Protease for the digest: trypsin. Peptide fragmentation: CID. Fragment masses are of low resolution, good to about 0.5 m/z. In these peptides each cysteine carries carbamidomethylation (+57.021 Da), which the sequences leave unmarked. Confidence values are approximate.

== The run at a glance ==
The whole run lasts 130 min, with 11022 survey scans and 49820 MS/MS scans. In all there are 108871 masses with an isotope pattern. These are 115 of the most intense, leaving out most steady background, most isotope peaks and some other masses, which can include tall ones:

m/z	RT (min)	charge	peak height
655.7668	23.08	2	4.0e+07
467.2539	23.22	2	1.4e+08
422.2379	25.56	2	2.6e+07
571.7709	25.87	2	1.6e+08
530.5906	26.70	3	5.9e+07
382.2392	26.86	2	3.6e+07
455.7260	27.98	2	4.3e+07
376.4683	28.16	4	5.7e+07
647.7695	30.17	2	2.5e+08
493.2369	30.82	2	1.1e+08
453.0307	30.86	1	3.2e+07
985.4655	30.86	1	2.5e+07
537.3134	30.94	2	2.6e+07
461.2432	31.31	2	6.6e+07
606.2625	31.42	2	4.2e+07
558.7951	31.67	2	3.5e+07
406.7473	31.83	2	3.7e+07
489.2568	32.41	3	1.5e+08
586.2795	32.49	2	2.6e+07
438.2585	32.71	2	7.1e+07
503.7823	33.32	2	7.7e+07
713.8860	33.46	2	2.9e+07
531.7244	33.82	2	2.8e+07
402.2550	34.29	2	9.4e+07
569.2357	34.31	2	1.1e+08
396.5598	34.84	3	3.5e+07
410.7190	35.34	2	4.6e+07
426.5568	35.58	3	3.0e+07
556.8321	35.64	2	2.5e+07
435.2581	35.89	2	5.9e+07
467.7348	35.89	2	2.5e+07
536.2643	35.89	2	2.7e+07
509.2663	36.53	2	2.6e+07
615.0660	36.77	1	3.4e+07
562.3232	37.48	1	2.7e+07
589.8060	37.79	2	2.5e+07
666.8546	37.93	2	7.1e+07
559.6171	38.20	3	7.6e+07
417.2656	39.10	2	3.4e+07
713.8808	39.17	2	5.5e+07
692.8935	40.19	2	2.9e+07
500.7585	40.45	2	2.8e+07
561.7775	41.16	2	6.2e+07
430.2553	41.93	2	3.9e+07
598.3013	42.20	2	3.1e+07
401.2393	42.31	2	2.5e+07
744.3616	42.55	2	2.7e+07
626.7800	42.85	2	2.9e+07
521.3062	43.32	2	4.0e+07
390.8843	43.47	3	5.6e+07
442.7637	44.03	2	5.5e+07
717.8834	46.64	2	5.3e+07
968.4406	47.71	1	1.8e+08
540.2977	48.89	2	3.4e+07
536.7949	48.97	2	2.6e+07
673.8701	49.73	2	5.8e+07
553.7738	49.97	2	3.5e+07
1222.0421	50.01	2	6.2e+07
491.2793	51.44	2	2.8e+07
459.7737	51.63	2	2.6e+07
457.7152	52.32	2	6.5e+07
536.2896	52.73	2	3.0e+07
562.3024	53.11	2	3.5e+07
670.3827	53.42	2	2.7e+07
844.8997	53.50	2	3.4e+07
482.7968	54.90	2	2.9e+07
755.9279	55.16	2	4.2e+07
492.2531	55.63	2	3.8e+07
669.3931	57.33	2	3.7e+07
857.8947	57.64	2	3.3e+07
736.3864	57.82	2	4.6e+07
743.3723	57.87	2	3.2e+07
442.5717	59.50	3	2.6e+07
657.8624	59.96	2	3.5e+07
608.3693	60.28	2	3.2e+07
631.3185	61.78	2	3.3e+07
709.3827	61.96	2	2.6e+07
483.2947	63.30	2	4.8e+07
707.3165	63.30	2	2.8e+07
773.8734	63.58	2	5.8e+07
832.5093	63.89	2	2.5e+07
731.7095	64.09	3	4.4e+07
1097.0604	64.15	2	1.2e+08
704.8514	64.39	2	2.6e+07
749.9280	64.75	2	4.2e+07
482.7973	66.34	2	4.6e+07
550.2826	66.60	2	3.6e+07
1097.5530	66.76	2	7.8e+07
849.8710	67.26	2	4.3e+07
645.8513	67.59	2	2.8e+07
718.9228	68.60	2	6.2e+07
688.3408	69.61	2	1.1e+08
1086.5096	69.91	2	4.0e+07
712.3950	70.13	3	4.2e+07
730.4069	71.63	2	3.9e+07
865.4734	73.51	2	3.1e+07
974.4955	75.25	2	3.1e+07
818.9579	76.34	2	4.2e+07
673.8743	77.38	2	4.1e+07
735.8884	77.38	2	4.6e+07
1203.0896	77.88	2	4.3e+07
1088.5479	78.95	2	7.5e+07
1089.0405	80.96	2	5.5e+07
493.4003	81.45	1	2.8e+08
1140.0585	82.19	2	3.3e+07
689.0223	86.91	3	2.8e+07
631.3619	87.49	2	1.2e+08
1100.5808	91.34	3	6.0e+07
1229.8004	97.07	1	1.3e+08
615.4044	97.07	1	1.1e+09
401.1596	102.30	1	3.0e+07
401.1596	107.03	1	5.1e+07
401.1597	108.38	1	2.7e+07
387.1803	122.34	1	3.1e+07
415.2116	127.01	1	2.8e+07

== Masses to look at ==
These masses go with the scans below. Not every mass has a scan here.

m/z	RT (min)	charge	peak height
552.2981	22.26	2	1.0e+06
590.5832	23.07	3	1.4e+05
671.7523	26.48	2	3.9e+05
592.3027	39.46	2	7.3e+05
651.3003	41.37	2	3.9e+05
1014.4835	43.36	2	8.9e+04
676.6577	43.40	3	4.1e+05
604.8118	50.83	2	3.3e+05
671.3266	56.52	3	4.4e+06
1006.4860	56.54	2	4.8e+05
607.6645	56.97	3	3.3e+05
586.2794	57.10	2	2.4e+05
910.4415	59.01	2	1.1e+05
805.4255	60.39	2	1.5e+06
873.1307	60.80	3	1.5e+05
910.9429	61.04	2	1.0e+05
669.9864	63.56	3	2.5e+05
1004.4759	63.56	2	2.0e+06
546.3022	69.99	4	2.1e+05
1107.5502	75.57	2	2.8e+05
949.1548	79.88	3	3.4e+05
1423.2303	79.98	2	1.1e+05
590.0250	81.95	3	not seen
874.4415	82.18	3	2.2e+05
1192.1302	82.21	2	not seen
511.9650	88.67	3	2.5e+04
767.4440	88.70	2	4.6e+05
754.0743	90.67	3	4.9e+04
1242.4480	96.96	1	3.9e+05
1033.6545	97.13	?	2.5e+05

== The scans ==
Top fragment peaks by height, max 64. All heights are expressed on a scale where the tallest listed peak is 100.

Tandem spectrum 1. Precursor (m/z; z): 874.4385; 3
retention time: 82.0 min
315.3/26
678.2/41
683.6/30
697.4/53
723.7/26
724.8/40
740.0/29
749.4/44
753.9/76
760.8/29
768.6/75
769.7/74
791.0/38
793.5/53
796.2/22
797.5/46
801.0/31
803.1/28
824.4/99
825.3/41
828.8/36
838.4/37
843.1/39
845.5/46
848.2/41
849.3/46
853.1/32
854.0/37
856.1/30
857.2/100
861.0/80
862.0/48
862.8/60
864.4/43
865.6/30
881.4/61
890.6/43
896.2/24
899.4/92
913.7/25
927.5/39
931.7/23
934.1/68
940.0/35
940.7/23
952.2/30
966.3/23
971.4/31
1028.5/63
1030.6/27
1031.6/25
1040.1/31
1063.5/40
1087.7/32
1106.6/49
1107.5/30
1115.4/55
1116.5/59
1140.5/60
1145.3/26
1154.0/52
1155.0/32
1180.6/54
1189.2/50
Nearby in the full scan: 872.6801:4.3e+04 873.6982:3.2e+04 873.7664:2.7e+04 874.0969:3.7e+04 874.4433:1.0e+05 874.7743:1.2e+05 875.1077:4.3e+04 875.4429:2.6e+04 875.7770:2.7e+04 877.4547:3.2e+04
Top candidate: DMYSALNAVAGHYISFGPTTPIPAK
Assignment confidence: firm, 99%
Interpreted peaks: 315.3 y3; 697.4 b13^2+; 753.9 b14^2+; 793.5 y15^2+; 797.5 b15^2+; 824.4 y8; 825.3 y8 isotope; 828.8 y16^2+; 881.4 y9; 899.4 b17^2+; 913.7 y18^2+; 971.4 y19^2+; 1028.5 y10; 1063.5 y21^2+; 1106.6 y22^2+; 1115.4 y11; 1145.3 b22-H2O^2+; 1154.0 b22^2+

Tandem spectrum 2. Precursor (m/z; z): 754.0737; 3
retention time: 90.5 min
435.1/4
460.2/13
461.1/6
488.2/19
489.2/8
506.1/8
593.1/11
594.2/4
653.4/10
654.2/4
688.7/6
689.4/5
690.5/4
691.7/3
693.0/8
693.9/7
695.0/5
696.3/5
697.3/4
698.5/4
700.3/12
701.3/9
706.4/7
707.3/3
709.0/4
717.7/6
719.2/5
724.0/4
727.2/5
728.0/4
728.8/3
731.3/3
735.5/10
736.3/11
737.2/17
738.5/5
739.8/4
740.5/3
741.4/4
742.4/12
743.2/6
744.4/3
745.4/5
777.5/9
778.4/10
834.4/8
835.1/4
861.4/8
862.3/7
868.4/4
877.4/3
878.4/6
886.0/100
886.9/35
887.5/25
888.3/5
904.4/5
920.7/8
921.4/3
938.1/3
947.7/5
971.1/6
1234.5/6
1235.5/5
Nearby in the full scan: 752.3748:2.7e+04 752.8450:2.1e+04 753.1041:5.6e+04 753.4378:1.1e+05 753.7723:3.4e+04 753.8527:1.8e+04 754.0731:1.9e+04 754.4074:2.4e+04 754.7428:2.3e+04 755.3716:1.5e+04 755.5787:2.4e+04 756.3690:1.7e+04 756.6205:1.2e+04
Top candidate: LGFGLPYLPPAEEVAISALM[Oxidation]R
Assignment confidence: good, 90%
Interpreted peaks: 435.1 y3; 460.2 a5; 488.2 b5; 506.1 y4; 593.1 y5; 594.2 y5 isotope; 700.3 y13^2+; 706.4 y6; 707.3 y6 isotope; 742.4 b14^2+; 777.5 y7; 778.4 b15^2+; 834.4 b16^2+; 861.4 b8

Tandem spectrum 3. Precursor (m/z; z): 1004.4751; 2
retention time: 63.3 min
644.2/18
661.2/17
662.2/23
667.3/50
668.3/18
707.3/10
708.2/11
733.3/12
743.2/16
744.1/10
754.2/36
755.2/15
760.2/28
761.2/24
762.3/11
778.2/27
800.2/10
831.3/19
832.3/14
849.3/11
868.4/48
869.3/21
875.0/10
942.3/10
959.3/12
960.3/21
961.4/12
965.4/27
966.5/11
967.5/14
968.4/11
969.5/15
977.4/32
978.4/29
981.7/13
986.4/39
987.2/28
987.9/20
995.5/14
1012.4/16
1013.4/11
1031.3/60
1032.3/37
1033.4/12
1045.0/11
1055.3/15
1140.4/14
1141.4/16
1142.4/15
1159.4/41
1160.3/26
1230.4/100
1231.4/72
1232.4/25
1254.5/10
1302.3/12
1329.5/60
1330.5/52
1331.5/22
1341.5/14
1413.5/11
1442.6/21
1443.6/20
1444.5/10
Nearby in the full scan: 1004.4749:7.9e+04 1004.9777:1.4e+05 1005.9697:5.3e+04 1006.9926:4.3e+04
Top candidate: GSGSNYIVAQYNSPFEFK
Assignment confidence: good, 90%
Interpreted peaks: 661.2 b7-H2O; 662.2 b7-NH3; 667.3 y5; 668.3 y5 isotope; 754.2 y6; 755.2 y6 isotope; 760.2 b8-H2O; 778.2 b8; 831.3 b9-H2O; 849.3 b9; 868.4 y7; 869.3 y7 isotope; 959.3 b10-H2O; 960.3 b10-NH3; 961.4 b10-NH3 isotope; 977.4 b10; 995.5 precursor-H2O^2+; 1031.3 y8; 1032.3 y8 isotope; 1140.4 b11; 1141.4 y9-H2O; 1159.4 y9; 1160.3 y9 isotope; 1230.4 y10; 1231.4 y10 isotope; 1254.5 b12; 1329.5 y11; 1330.5 y11 isotope; 1341.5 b13; 1442.6 y12; 1443.6 y12 isotope

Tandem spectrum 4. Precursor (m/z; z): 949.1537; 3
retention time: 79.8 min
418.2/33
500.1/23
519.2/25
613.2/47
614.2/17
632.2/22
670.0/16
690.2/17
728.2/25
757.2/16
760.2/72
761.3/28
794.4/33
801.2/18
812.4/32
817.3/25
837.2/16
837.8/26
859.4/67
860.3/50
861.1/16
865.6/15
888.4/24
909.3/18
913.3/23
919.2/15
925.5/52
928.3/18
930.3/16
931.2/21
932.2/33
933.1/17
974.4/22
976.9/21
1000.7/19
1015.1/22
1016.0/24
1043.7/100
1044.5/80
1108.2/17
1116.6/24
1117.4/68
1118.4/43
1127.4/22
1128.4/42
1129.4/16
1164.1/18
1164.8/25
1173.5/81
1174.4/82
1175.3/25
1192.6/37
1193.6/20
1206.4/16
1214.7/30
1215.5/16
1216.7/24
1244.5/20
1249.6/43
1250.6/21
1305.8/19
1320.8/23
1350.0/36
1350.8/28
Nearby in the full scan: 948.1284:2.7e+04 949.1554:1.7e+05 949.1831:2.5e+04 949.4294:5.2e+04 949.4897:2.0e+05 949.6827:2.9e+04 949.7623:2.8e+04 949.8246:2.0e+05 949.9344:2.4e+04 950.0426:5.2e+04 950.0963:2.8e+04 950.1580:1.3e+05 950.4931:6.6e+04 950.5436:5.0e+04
Top candidate: AAEEVIFGEPEVTTGAAGDLQQITSLAK
Assignment confidence: good, 90%
Interpreted peaks: 418.2 y4; 500.1 b5; 519.2 y5; 613.2 b6; 614.2 b6 isotope; 632.2 y6; 728.2 b14-H2O^2+ or y15-H2O^2+; 760.2 b7 or y7; 801.2 b16^2+; 817.3 b8; 837.2 b17^2+ or y17^2+; 865.6 b18^2+; 888.4 y8; 928.3 b9-H2O; 1015.1 y20^2+; 1043.7 y21^2+ or b21^2+; 1116.6 y10; 1117.4 y22^2+; 1164.1 b23^2+; 1173.5 y11; 1244.5 y12; 1350.0 b27^2+

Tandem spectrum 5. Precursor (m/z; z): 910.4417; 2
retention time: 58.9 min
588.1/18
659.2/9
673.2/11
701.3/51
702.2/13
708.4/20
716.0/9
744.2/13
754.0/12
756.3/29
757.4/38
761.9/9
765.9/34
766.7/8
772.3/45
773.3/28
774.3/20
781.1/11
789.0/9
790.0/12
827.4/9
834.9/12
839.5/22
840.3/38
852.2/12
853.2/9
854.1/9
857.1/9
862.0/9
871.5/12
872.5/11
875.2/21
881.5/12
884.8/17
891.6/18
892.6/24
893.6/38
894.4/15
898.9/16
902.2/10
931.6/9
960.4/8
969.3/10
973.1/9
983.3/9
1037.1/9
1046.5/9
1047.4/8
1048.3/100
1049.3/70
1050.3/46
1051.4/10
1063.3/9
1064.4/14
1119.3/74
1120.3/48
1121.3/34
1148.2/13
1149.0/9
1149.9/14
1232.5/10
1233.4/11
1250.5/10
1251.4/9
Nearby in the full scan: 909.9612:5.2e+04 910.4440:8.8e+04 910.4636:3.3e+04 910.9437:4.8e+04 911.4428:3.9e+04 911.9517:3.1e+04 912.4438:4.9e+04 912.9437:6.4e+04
Top candidate: M[Oxidation]VVELIAPVACEEGMR
Assignment confidence: good, 90%
Interpreted peaks: 588.1 b5; 673.2 y12^2+ or a6; 701.3 b6; 702.2 b6 isotope; 772.3 b7; 773.3 b7 isotope; 781.1 y6; 852.2 y7; 1048.3 y9; 1049.3 y9 isotope; 1119.3 y10; 1120.3 y10 isotope; 1232.5 y11

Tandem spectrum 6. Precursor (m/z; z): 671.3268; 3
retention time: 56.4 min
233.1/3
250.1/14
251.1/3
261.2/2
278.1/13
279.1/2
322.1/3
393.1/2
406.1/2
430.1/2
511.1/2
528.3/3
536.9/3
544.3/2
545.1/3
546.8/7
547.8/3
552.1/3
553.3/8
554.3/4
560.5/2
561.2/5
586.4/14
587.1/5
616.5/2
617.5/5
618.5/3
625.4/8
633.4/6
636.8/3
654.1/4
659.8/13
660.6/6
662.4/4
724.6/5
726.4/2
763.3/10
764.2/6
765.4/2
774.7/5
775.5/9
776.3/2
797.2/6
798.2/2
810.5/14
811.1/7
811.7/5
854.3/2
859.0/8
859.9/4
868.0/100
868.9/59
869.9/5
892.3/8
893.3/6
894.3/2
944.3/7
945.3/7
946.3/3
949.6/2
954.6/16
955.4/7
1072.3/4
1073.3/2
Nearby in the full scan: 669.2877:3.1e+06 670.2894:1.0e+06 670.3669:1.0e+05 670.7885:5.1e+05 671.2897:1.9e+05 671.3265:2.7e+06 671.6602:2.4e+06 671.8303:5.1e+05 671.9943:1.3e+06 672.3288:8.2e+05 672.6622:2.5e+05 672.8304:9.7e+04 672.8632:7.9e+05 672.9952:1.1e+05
Top candidate: NYDATNVKDVESDMGILK
Assignment confidence: firm, 99%
Interpreted peaks: 250.1 a2; 278.1 b2; 393.1 b3; 430.1 y4; 561.2 y5; 625.4 b11^2+; 659.8 b12-H2O^2+; 724.6 y13^2+; 726.4 b13^2+; 763.3 y7; 764.2 y7 isotope; 810.5 y15^2+; 859.0 y16-H2O^2+; 868.0 y16^2+; 892.3 y8; 893.3 y8 isotope; 949.6 y17^2+

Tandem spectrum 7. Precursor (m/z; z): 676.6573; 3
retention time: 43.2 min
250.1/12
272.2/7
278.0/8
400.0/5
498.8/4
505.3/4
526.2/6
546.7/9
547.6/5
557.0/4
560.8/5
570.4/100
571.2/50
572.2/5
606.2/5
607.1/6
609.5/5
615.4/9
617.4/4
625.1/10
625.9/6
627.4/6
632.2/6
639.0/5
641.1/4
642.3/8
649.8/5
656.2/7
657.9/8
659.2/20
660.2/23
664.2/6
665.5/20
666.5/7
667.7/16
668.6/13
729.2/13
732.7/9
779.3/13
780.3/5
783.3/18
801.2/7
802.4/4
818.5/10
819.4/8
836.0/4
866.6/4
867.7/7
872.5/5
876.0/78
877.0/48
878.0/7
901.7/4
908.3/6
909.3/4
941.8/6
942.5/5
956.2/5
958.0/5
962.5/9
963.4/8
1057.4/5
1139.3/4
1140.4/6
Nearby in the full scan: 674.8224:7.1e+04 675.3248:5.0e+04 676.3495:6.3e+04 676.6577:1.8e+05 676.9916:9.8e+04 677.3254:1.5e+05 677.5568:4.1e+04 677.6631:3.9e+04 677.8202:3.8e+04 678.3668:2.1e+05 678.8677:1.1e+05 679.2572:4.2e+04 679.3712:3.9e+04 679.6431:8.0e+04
Against scan 6, this peptide measures about 15.99 Da heavier. Shared peaks include scan 6's b2 and b11^2+. Shifted by that mass, divided by the ion's charge: scan 6's y7 to 779.3, y13^2+ to 732.7, y15^2+ to 818.5, y16^2+ to 876.0.
Top candidate: NYDATNVKDVESDM[Oxidation]GILK
Assignment confidence: firm, 99%
Interpreted peaks: 250.1 a2; 278.0 b2; 560.8 b10^2+; 625.1 b11^2+; 660.2 b12-H2O^2+ or b12-NH3^2+; 732.7 y13^2+; 779.3 y7; 780.3 y7 isotope; 783.3 y14^2+; 818.5 y15^2+; 876.0 y16^2+

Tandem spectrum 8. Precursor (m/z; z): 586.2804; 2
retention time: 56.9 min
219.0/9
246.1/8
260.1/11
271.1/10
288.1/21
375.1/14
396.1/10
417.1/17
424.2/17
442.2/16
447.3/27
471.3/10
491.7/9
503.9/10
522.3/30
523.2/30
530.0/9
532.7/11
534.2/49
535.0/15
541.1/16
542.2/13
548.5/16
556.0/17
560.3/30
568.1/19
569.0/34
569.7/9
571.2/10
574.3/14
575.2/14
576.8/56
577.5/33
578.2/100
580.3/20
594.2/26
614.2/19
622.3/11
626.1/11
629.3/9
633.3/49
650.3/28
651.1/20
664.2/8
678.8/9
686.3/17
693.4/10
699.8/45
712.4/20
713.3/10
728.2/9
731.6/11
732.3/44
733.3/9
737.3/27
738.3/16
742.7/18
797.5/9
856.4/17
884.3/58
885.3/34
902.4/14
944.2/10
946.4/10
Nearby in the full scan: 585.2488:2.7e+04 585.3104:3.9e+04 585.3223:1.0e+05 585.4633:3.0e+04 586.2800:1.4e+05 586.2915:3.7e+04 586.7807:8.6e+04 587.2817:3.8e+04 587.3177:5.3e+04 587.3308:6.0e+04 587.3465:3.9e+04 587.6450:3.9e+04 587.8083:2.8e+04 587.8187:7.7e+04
Top candidate: WTFSGAFEAR
Assignment confidence: firm, 99%
Interpreted peaks: 246.1 y2; 260.1 a2; 288.1 b2; 375.1 y3; 417.1 b3-H2O; 522.3 y4 or b4; 576.8 precursor-H2O^2+; 578.2 precursor-NH3^2+; 650.3 y6 or b6; 737.3 y7; 738.3 y7 isotope; 797.5 b7; 884.3 y8; 885.3 y8 isotope

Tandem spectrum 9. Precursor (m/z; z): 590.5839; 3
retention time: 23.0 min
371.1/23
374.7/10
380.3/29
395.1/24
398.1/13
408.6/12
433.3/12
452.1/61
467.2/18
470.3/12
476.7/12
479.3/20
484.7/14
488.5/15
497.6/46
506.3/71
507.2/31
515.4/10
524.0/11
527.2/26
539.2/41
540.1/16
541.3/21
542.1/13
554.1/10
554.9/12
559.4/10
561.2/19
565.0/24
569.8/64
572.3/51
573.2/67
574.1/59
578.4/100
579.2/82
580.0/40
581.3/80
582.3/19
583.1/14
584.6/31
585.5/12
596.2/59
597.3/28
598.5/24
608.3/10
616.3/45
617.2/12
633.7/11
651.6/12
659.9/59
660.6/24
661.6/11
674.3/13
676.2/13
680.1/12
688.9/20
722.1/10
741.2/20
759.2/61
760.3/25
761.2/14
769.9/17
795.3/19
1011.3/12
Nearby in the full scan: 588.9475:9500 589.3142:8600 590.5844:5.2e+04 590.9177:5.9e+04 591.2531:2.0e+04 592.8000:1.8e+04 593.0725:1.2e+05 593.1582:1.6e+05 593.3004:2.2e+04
Top candidate: SEHNEPTSEYGSGYGR
Assignment confidence: firm, 99%
Interpreted peaks: 380.3 y7^2+; 395.1 y3; 398.1 b7^2+; 452.1 y4; 506.3 b9^2+; 539.2 y5; 540.1 y5 isotope; 584.6 precursor-H2O^3+; 596.2 y6; 616.3 b11^2+; 659.9 b12^2+; 676.2 b6-H2O; 759.2 y7; 760.3 y7 isotope; 769.9 b14^2+; 795.3 b7; 1011.3 b9

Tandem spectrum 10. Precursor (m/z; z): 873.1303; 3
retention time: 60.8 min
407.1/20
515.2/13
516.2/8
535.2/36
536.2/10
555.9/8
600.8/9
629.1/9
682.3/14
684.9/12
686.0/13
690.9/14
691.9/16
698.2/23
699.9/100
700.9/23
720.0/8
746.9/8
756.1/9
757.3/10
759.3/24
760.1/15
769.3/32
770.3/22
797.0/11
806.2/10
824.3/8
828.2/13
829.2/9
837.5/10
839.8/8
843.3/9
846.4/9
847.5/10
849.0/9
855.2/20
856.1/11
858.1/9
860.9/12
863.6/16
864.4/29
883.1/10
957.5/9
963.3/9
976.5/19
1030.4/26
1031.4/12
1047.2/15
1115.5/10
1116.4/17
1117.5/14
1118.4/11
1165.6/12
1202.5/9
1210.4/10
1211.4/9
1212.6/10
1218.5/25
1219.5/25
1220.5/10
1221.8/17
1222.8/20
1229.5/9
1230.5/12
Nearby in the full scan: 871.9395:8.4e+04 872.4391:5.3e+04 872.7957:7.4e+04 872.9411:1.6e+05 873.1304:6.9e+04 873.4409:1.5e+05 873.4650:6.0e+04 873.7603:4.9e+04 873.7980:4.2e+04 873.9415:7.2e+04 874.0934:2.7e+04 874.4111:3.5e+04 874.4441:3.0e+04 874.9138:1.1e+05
Top candidate: LALVGNLVHDSVPVSNDEANNAVIR via the M+1 peak
Assignment confidence: tentative, 50%
Interpreted peaks: 699.9 y13^2+; 757.3 y7; 1115.5 y10; 1202.5 y11; 1221.8 b24^2+

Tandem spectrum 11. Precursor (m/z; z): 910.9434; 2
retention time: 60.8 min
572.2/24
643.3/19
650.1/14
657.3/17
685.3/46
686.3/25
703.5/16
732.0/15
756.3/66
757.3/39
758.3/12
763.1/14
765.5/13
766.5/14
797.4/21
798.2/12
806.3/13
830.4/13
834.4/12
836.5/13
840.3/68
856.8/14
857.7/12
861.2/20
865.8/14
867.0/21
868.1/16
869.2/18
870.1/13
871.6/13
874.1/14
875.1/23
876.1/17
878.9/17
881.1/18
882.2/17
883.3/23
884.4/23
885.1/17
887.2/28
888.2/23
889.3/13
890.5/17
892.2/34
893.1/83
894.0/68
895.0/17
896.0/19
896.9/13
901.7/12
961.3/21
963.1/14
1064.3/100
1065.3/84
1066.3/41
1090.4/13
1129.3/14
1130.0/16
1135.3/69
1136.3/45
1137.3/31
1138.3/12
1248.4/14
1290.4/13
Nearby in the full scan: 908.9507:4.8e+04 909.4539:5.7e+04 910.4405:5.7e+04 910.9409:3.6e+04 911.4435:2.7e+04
Top candidate: MVVELIAPVACEEGM[Oxidation]R via the M+1 peak
Assignment confidence: tentative, 45%
Interpreted peaks: 572.2 b5; 657.3 a6; 685.3 b6; 686.3 b6 isotope; 756.3 b7; 757.3 b7 isotope; 1064.3 y9; 1065.3 y9 isotope; 1135.3 y10; 1136.3 y10 isotope; 1248.4 y11

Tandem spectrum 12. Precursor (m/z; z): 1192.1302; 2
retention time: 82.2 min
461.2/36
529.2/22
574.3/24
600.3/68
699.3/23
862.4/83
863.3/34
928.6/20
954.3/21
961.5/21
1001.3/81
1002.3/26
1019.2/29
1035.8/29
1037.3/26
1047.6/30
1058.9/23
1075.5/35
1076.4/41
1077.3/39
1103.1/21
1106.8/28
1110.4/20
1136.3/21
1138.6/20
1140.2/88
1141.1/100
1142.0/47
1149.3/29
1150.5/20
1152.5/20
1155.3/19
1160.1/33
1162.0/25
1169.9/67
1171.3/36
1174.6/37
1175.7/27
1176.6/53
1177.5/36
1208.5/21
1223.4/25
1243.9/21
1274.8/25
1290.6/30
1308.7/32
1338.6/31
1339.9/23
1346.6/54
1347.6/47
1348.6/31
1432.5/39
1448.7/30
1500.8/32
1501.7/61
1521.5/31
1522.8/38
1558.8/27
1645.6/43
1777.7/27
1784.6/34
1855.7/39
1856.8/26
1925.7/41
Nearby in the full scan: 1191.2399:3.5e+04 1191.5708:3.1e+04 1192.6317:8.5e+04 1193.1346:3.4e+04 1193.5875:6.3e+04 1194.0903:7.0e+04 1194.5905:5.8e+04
Top candidate: TYTQIAEETGLTNVYVAQLLR
Assignment confidence: good, 90%
Interpreted peaks: 529.2 y4; 600.3 y5; 699.3 y6; 862.4 y7; 863.3 y7 isotope; 961.5 y8; 1037.3 b9; 1075.5 y9; 1076.4 b10-H2O; 1176.6 y10; 1177.5 y10 isotope; 1290.6 b12-H2O; 1308.7 b12; 1346.6 y12; 1347.6 y12 isotope; 1558.8 y14-H2O

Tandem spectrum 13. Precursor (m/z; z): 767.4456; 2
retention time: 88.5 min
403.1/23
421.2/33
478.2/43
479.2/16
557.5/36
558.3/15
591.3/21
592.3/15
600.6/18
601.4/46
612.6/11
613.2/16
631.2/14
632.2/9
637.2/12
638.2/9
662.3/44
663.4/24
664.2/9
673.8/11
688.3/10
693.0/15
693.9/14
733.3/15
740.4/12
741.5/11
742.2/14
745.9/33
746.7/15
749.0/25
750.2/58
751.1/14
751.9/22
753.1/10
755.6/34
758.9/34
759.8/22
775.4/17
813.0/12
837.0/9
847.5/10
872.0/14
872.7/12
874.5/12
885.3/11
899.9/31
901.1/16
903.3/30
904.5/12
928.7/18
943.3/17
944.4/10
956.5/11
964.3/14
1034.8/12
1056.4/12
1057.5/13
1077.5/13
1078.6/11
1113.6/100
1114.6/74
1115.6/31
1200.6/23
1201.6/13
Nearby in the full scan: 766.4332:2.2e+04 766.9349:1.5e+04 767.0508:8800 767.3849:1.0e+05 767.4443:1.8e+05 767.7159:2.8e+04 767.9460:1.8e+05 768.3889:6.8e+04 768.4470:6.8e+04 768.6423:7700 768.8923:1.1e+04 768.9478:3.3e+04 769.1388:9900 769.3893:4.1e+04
Top candidate: YGLSPIQLALGFVR
Assignment confidence: firm, 99%
Interpreted peaks: 403.1 b4-H2O; 421.2 y3; 478.2 y4; 479.2 y4 isotope; 557.5 y10^2+; 591.3 y5; 601.4 y11^2+; 613.2 b6-H2O; 631.2 b6; 662.3 y6; 663.4 y6 isotope; 758.9 precursor-H2O^2+; 775.4 y7; 903.3 y8; 904.5 y8 isotope; 1113.6 y10; 1114.6 y10 isotope; 1200.6 y11; 1201.6 y11 isotope

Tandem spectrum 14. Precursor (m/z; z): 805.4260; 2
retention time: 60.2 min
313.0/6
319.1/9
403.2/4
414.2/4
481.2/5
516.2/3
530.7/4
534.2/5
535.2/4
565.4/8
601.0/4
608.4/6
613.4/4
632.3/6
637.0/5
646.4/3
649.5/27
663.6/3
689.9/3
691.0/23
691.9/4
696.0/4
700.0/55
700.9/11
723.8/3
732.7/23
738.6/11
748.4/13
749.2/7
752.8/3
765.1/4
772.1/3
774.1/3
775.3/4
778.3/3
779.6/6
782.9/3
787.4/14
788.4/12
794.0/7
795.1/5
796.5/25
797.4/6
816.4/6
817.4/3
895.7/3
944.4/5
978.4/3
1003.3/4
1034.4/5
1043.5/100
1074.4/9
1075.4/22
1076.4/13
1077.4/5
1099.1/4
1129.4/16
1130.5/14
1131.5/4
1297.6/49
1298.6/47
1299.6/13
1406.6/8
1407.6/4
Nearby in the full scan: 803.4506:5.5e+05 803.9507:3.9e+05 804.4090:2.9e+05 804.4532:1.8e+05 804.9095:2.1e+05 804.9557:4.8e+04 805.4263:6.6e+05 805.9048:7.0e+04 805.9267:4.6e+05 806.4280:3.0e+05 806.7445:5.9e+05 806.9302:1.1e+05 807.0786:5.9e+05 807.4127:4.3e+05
Top candidate: NPTPAPTDALSLLN[Deamidated]GK
Assignment confidence: firm, 98%
Interpreted peaks: 313.0 b3; 319.1 y3; 414.2 y4-H2O; 481.2 b5; 565.4 y11^2+; 632.3 y6; 649.5 y13^2+; 691.0 y14-H2O^2+; 700.0 y14^2+; 748.4 y15^2+; 796.5 precursor-H2O^2+; 816.4 y8; 817.4 y8 isotope; 978.4 b10; 1129.4 y11; 1297.6 y13; 1298.6 y13 isotope; 1406.6 b14; 1407.6 b14 isotope

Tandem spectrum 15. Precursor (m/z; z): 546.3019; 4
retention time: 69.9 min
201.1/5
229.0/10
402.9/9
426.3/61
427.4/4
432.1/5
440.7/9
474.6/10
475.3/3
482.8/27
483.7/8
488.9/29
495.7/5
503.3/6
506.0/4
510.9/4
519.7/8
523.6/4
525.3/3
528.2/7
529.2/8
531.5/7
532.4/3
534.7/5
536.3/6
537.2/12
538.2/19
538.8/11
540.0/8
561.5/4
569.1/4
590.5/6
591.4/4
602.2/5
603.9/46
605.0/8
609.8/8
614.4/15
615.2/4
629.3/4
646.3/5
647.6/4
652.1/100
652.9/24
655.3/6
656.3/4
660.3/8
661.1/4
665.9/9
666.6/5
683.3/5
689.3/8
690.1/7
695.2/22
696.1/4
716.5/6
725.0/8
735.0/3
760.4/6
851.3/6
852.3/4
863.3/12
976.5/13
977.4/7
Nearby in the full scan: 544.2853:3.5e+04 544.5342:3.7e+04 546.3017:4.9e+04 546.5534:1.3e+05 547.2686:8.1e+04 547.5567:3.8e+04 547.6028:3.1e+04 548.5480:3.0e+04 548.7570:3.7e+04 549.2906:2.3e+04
Top candidate: VEIAHIAELIELPVDHVER
Assignment confidence: firm, 99%
Interpreted peaks: 201.1 a2; 229.0 b2; 402.9 y10^3+; 426.3 y7^2+; 432.1 b8^2+; 440.7 y11^3+; 482.8 y8^2+; 488.9 b9^2+; 538.2 y9-H2O^2+; 603.9 y10^2+; 609.8 b11^2+; 614.4 y16^3+; 652.1 y17^3+; 655.3 y5; 660.3 y11^2+; 695.2 y18^3+; 725.0 y12^2+; 760.4 y13^2+; 851.3 y7; 852.3 y7 isotope; 863.3 b8; 976.5 b9

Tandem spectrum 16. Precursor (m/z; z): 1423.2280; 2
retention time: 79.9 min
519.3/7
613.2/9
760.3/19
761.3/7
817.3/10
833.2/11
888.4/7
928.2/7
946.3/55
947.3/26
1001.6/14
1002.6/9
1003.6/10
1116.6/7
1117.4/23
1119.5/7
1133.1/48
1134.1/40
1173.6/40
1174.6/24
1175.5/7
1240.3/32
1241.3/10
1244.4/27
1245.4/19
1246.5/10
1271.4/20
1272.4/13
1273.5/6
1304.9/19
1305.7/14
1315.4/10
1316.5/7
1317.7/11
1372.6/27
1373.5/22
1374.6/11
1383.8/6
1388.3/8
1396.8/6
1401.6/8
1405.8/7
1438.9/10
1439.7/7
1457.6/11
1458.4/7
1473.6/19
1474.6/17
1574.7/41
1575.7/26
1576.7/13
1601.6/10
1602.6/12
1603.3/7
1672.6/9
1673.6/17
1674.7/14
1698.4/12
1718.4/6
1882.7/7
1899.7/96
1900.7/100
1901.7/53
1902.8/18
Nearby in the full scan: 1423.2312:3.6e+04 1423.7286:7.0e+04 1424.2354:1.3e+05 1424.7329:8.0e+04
The same neutral mass as scan 4, at another charge and at about the same time. Shared peaks include that scan's b6, b8, y5, y8, y10, y11, y12 and y22^2+.
Top candidate: AAEEVIFGEPEVTTGAAGDLQQITSLAK
Assignment confidence: firm, 99%
Interpreted peaks: 519.3 y5; 613.2 b6; 760.3 y7 or b7; 817.3 b8; 888.4 y8; 928.2 b9-H2O; 946.3 b9; 947.3 b9 isotope; 1001.6 y9; 1002.6 y9 isotope; 1116.6 y10; 1117.4 y22^2+; 1173.6 y11; 1174.6 y11 isotope; 1244.4 y12; 1245.4 y12 isotope; 1271.4 b12; 1272.4 b12 isotope; 1315.4 y13; 1316.5 y13 isotope; 1372.6 b13 or y14; 1473.6 b14 or y15; 1574.7 y16; 1575.7 y16 isotope; 1601.6 b16; 1602.6 b16 isotope; 1672.6 b17; 1673.6 y17; 1674.7 y17 isotope; 1882.7 y19-NH3; 1899.7 y19; 1900.7 y19 isotope

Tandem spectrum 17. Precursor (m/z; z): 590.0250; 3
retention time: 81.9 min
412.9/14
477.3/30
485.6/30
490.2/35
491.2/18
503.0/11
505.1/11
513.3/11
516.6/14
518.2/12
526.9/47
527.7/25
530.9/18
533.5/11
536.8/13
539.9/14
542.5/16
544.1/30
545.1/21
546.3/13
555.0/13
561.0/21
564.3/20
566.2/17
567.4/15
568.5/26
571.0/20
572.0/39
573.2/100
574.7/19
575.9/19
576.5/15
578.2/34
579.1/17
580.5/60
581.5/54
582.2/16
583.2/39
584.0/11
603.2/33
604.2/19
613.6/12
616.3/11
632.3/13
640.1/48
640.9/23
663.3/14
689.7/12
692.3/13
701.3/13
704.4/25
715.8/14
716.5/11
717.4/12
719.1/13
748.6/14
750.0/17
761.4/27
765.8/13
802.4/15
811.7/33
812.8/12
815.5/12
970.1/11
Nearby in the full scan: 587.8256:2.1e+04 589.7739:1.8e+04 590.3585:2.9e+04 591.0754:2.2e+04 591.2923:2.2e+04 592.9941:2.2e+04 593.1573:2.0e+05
Top candidate: ATVRPSVLEVLLEITK
Assignment confidence: firm, 99%
Interpreted peaks: 412.9 b8^2+; 477.3 b9^2+; 490.2 y4; 526.9 b10^2+; 583.2 b11^2+; 603.2 y5; 640.1 b12^2+; 704.4 b13^2+; 716.5 y6; 811.7 b15^2+; 815.5 y7

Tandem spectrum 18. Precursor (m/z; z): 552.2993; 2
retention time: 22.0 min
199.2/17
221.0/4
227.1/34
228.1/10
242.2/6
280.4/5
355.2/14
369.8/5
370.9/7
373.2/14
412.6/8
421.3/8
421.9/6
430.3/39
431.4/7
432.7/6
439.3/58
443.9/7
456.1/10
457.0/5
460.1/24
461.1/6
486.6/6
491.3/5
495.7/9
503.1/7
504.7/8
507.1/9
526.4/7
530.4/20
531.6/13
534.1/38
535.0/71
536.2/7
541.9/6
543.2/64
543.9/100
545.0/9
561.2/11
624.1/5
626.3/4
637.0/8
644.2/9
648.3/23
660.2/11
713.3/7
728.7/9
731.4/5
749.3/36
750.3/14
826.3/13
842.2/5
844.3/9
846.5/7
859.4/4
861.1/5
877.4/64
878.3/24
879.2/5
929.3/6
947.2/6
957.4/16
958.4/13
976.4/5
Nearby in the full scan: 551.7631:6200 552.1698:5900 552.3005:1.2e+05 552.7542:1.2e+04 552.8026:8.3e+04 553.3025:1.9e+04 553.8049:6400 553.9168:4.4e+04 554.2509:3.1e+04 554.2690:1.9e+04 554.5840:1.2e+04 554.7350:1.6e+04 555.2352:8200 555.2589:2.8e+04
Top candidate: LLQTSTSPEK
Assignment confidence: firm, 99%
Interpreted peaks: 199.2 a2; 227.1 b2; 355.2 b3; 373.2 y3; 430.3 y8-H2O^2+; 439.3 y8^2+; 456.1 b4; 460.1 y4; 461.1 y4 isotope; 495.7 y9^2+; 543.2 precursor-H2O^2+; 561.2 y5; 626.3 b6-H2O; 644.2 b6; 648.3 y6; 713.3 b7-H2O; 731.4 b7; 749.3 y7; 750.3 y7 isotope; 877.4 y8; 878.3 y8 isotope; 957.4 b9

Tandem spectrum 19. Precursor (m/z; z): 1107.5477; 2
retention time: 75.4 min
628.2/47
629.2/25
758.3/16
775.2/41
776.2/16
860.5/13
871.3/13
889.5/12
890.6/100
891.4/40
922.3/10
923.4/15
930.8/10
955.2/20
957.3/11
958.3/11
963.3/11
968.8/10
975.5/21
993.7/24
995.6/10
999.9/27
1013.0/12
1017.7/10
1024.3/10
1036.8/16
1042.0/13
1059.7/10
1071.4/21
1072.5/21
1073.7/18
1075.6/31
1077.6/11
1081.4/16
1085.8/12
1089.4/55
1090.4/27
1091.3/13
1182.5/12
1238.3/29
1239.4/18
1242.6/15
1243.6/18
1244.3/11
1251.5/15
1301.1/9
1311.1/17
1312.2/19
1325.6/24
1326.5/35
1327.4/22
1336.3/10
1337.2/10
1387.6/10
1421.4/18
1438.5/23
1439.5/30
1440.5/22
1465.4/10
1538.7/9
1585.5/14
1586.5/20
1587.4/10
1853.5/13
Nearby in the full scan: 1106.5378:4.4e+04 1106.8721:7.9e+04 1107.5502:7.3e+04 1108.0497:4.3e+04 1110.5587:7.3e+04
Top candidate: DLYGNIVLSGGTTMFNGIADR
Assignment confidence: firm, 98%
Interpreted peaks: 628.2 y6-NH3; 629.2 y6-NH3 isotope; 758.3 b7-NH3; 775.2 b7; 776.2 b7 isotope; 871.3 b8-NH3; 923.4 y8; 957.3 b9-H2O; 958.3 b9-NH3; 975.5 b9; 1024.3 y9; 1071.4 b11-H2O; 1072.5 b11-NH3; 1073.7 b11-NH3 isotope; 1089.4 b11; 1090.4 b11 isotope; 1182.5 y11; 1239.4 y12; 1326.5 y13; 1327.4 y13 isotope; 1439.5 y14; 1440.5 y14 isotope; 1538.7 y15

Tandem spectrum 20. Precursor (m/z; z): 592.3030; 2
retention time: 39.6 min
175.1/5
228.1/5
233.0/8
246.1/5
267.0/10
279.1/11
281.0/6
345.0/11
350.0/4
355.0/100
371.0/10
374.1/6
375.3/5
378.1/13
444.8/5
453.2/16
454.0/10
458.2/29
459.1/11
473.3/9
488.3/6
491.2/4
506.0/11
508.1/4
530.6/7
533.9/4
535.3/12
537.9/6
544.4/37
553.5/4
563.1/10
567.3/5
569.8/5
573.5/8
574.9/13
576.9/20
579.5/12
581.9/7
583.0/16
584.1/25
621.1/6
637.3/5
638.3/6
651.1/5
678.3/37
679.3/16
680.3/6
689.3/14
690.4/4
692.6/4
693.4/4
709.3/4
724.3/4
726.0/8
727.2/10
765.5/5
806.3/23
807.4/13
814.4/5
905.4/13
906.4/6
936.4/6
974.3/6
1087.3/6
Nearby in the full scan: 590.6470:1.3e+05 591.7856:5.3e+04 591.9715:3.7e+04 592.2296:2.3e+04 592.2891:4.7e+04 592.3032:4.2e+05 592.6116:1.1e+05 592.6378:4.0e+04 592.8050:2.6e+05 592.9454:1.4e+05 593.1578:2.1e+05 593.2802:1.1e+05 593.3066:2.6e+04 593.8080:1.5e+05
Top candidate: YDVQGYPTIK
Assignment confidence: firm, 99%
Interpreted peaks: 279.1 b2; 350.0 a3; 378.1 b3; 453.2 y8^2+; 458.2 y4; 459.1 y4 isotope; 506.0 b4; 563.1 b5; 678.3 y6; 679.3 y6 isotope; 709.3 b6-NH3; 806.3 y7; 807.4 y7 isotope; 905.4 y8

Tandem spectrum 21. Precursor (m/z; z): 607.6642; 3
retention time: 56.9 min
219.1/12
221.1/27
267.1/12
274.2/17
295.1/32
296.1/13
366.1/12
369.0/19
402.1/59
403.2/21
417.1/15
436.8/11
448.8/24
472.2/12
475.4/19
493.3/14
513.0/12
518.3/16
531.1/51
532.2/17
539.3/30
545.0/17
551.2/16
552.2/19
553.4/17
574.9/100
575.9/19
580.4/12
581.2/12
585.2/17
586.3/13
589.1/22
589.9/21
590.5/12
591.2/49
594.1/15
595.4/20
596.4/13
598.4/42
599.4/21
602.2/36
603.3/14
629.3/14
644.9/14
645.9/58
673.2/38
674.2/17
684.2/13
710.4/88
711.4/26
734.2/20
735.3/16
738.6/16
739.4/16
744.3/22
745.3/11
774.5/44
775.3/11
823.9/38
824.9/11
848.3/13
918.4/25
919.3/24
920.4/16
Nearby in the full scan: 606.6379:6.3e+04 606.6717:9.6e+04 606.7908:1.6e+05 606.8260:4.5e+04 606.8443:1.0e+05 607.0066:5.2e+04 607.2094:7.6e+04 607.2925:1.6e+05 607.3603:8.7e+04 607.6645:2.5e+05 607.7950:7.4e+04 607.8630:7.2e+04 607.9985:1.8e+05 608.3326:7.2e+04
Top candidate: IAHLQAMLAQAAAEGAVR
Assignment confidence: firm, 99%
Interpreted peaks: 274.2 y2; 402.1 y4; 403.2 y4 isotope; 417.1 b4-H2O; 436.8 y9^2+; 472.2 y10^2+; 475.4 b9^2+; 531.1 y5; 532.2 y5 isotope; 539.3 b10^2+; 574.9 b11^2+; 585.2 y6-NH3 or y12-H2O^2+; 602.2 y6; 603.3 y6 isotope; 645.9 b13^2+; 673.2 y7; 674.2 y7 isotope; 710.4 b14^2+; 744.3 y8; 745.3 y8 isotope; 774.5 b16^2+; 823.9 b17^2+

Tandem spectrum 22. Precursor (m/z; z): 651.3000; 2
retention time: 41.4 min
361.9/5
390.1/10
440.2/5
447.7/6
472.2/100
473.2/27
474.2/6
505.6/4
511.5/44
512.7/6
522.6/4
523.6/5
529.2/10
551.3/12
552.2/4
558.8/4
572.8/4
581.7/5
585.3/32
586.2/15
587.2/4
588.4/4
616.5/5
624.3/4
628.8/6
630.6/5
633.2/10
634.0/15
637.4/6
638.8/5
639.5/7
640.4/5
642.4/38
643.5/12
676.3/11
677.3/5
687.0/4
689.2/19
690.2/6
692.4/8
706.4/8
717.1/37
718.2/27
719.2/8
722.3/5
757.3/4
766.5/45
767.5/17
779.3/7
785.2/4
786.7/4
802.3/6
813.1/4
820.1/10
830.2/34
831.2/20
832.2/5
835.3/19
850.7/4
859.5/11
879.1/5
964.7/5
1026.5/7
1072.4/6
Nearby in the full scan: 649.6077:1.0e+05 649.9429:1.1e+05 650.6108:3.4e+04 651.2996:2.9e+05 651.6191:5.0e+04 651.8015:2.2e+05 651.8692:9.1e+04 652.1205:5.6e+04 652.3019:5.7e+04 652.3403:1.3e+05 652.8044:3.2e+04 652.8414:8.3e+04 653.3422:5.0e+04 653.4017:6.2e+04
Top candidate: no confident match

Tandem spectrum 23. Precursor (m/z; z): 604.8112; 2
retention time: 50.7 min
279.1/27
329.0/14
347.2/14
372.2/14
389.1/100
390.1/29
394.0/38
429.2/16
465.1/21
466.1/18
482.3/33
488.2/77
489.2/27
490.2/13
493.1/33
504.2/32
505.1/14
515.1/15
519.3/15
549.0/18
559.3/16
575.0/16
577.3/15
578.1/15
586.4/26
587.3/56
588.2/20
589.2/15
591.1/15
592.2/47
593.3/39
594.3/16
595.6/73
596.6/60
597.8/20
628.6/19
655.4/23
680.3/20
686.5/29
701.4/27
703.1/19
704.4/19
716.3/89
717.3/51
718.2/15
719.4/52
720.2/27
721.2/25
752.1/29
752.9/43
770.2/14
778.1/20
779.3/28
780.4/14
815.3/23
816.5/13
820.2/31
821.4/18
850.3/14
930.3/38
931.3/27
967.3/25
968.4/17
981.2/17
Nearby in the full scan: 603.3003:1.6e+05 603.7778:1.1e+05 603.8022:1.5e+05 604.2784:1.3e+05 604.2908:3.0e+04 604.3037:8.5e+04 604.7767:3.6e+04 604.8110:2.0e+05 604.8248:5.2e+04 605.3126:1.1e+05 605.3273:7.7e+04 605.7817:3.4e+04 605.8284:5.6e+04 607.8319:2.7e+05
Top candidate: YDDVDLVTIR
Assignment confidence: firm, 98%
Interpreted peaks: 279.1 b2; 372.2 y3-NH3; 389.1 y3; 390.1 y3 isotope; 394.0 b3; 465.1 a4; 488.2 y4; 489.2 y4 isotope; 493.1 b4; 595.6 precursor-H2O^2+; 703.1 b6-H2O; 716.3 y6; 717.3 y6 isotope; 815.3 y7; 820.2 b7; 821.4 b7 isotope; 930.3 y8; 931.3 y8 isotope

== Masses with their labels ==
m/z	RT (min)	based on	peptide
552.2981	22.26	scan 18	LLQTSTSPEK
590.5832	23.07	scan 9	SEHNEPTSEYGSGYGR
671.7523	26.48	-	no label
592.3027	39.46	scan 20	YDVQGYPTIK
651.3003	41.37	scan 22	no label
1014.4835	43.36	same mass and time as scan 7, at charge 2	NYDATNVKDVESDM[Oxidation]GILK
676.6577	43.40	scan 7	NYDATNVKDVESDM[Oxidation]GILK
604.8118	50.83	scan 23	YDDVDLVTIR
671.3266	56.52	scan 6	NYDATNVKDVESDMGILK
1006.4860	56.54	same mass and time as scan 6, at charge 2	NYDATNVKDVESDMGILK
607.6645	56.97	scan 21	IAHLQAMLAQAAAEGAVR
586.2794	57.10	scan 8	WTFSGAFEAR
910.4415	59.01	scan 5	M[Oxidation]VVELIAPVACEEGMR
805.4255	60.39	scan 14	NPTPAPTDALSLLN[Deamidated]GK
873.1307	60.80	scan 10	LALVGNLVHDSVPVSNDEANNAVIR via the M+1 peak (uncertain)
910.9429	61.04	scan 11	MVVELIAPVACEEGM[Oxidation]R via the M+1 peak (only a guess)
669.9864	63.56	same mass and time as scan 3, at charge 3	GSGSNYIVAQYNSPFEFK
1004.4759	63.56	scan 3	GSGSNYIVAQYNSPFEFK
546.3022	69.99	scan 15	VEIAHIAELIELPVDHVER
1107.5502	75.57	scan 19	DLYGNIVLSGGTTMFNGIADR
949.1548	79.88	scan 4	AAEEVIFGEPEVTTGAAGDLQQITSLAK
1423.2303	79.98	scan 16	AAEEVIFGEPEVTTGAAGDLQQITSLAK
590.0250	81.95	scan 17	ATVRPSVLEVLLEITK
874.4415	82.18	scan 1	DMYSALNAVAGHYISFGPTTPIPAK
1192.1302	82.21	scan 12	TYTQIAEETGLTNVYVAQLLR
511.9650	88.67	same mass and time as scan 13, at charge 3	YGLSPIQLALGFVR
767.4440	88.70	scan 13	YGLSPIQLALGFVR
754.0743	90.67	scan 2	LGFGLPYLPPAEEVAISALM[Oxidation]R
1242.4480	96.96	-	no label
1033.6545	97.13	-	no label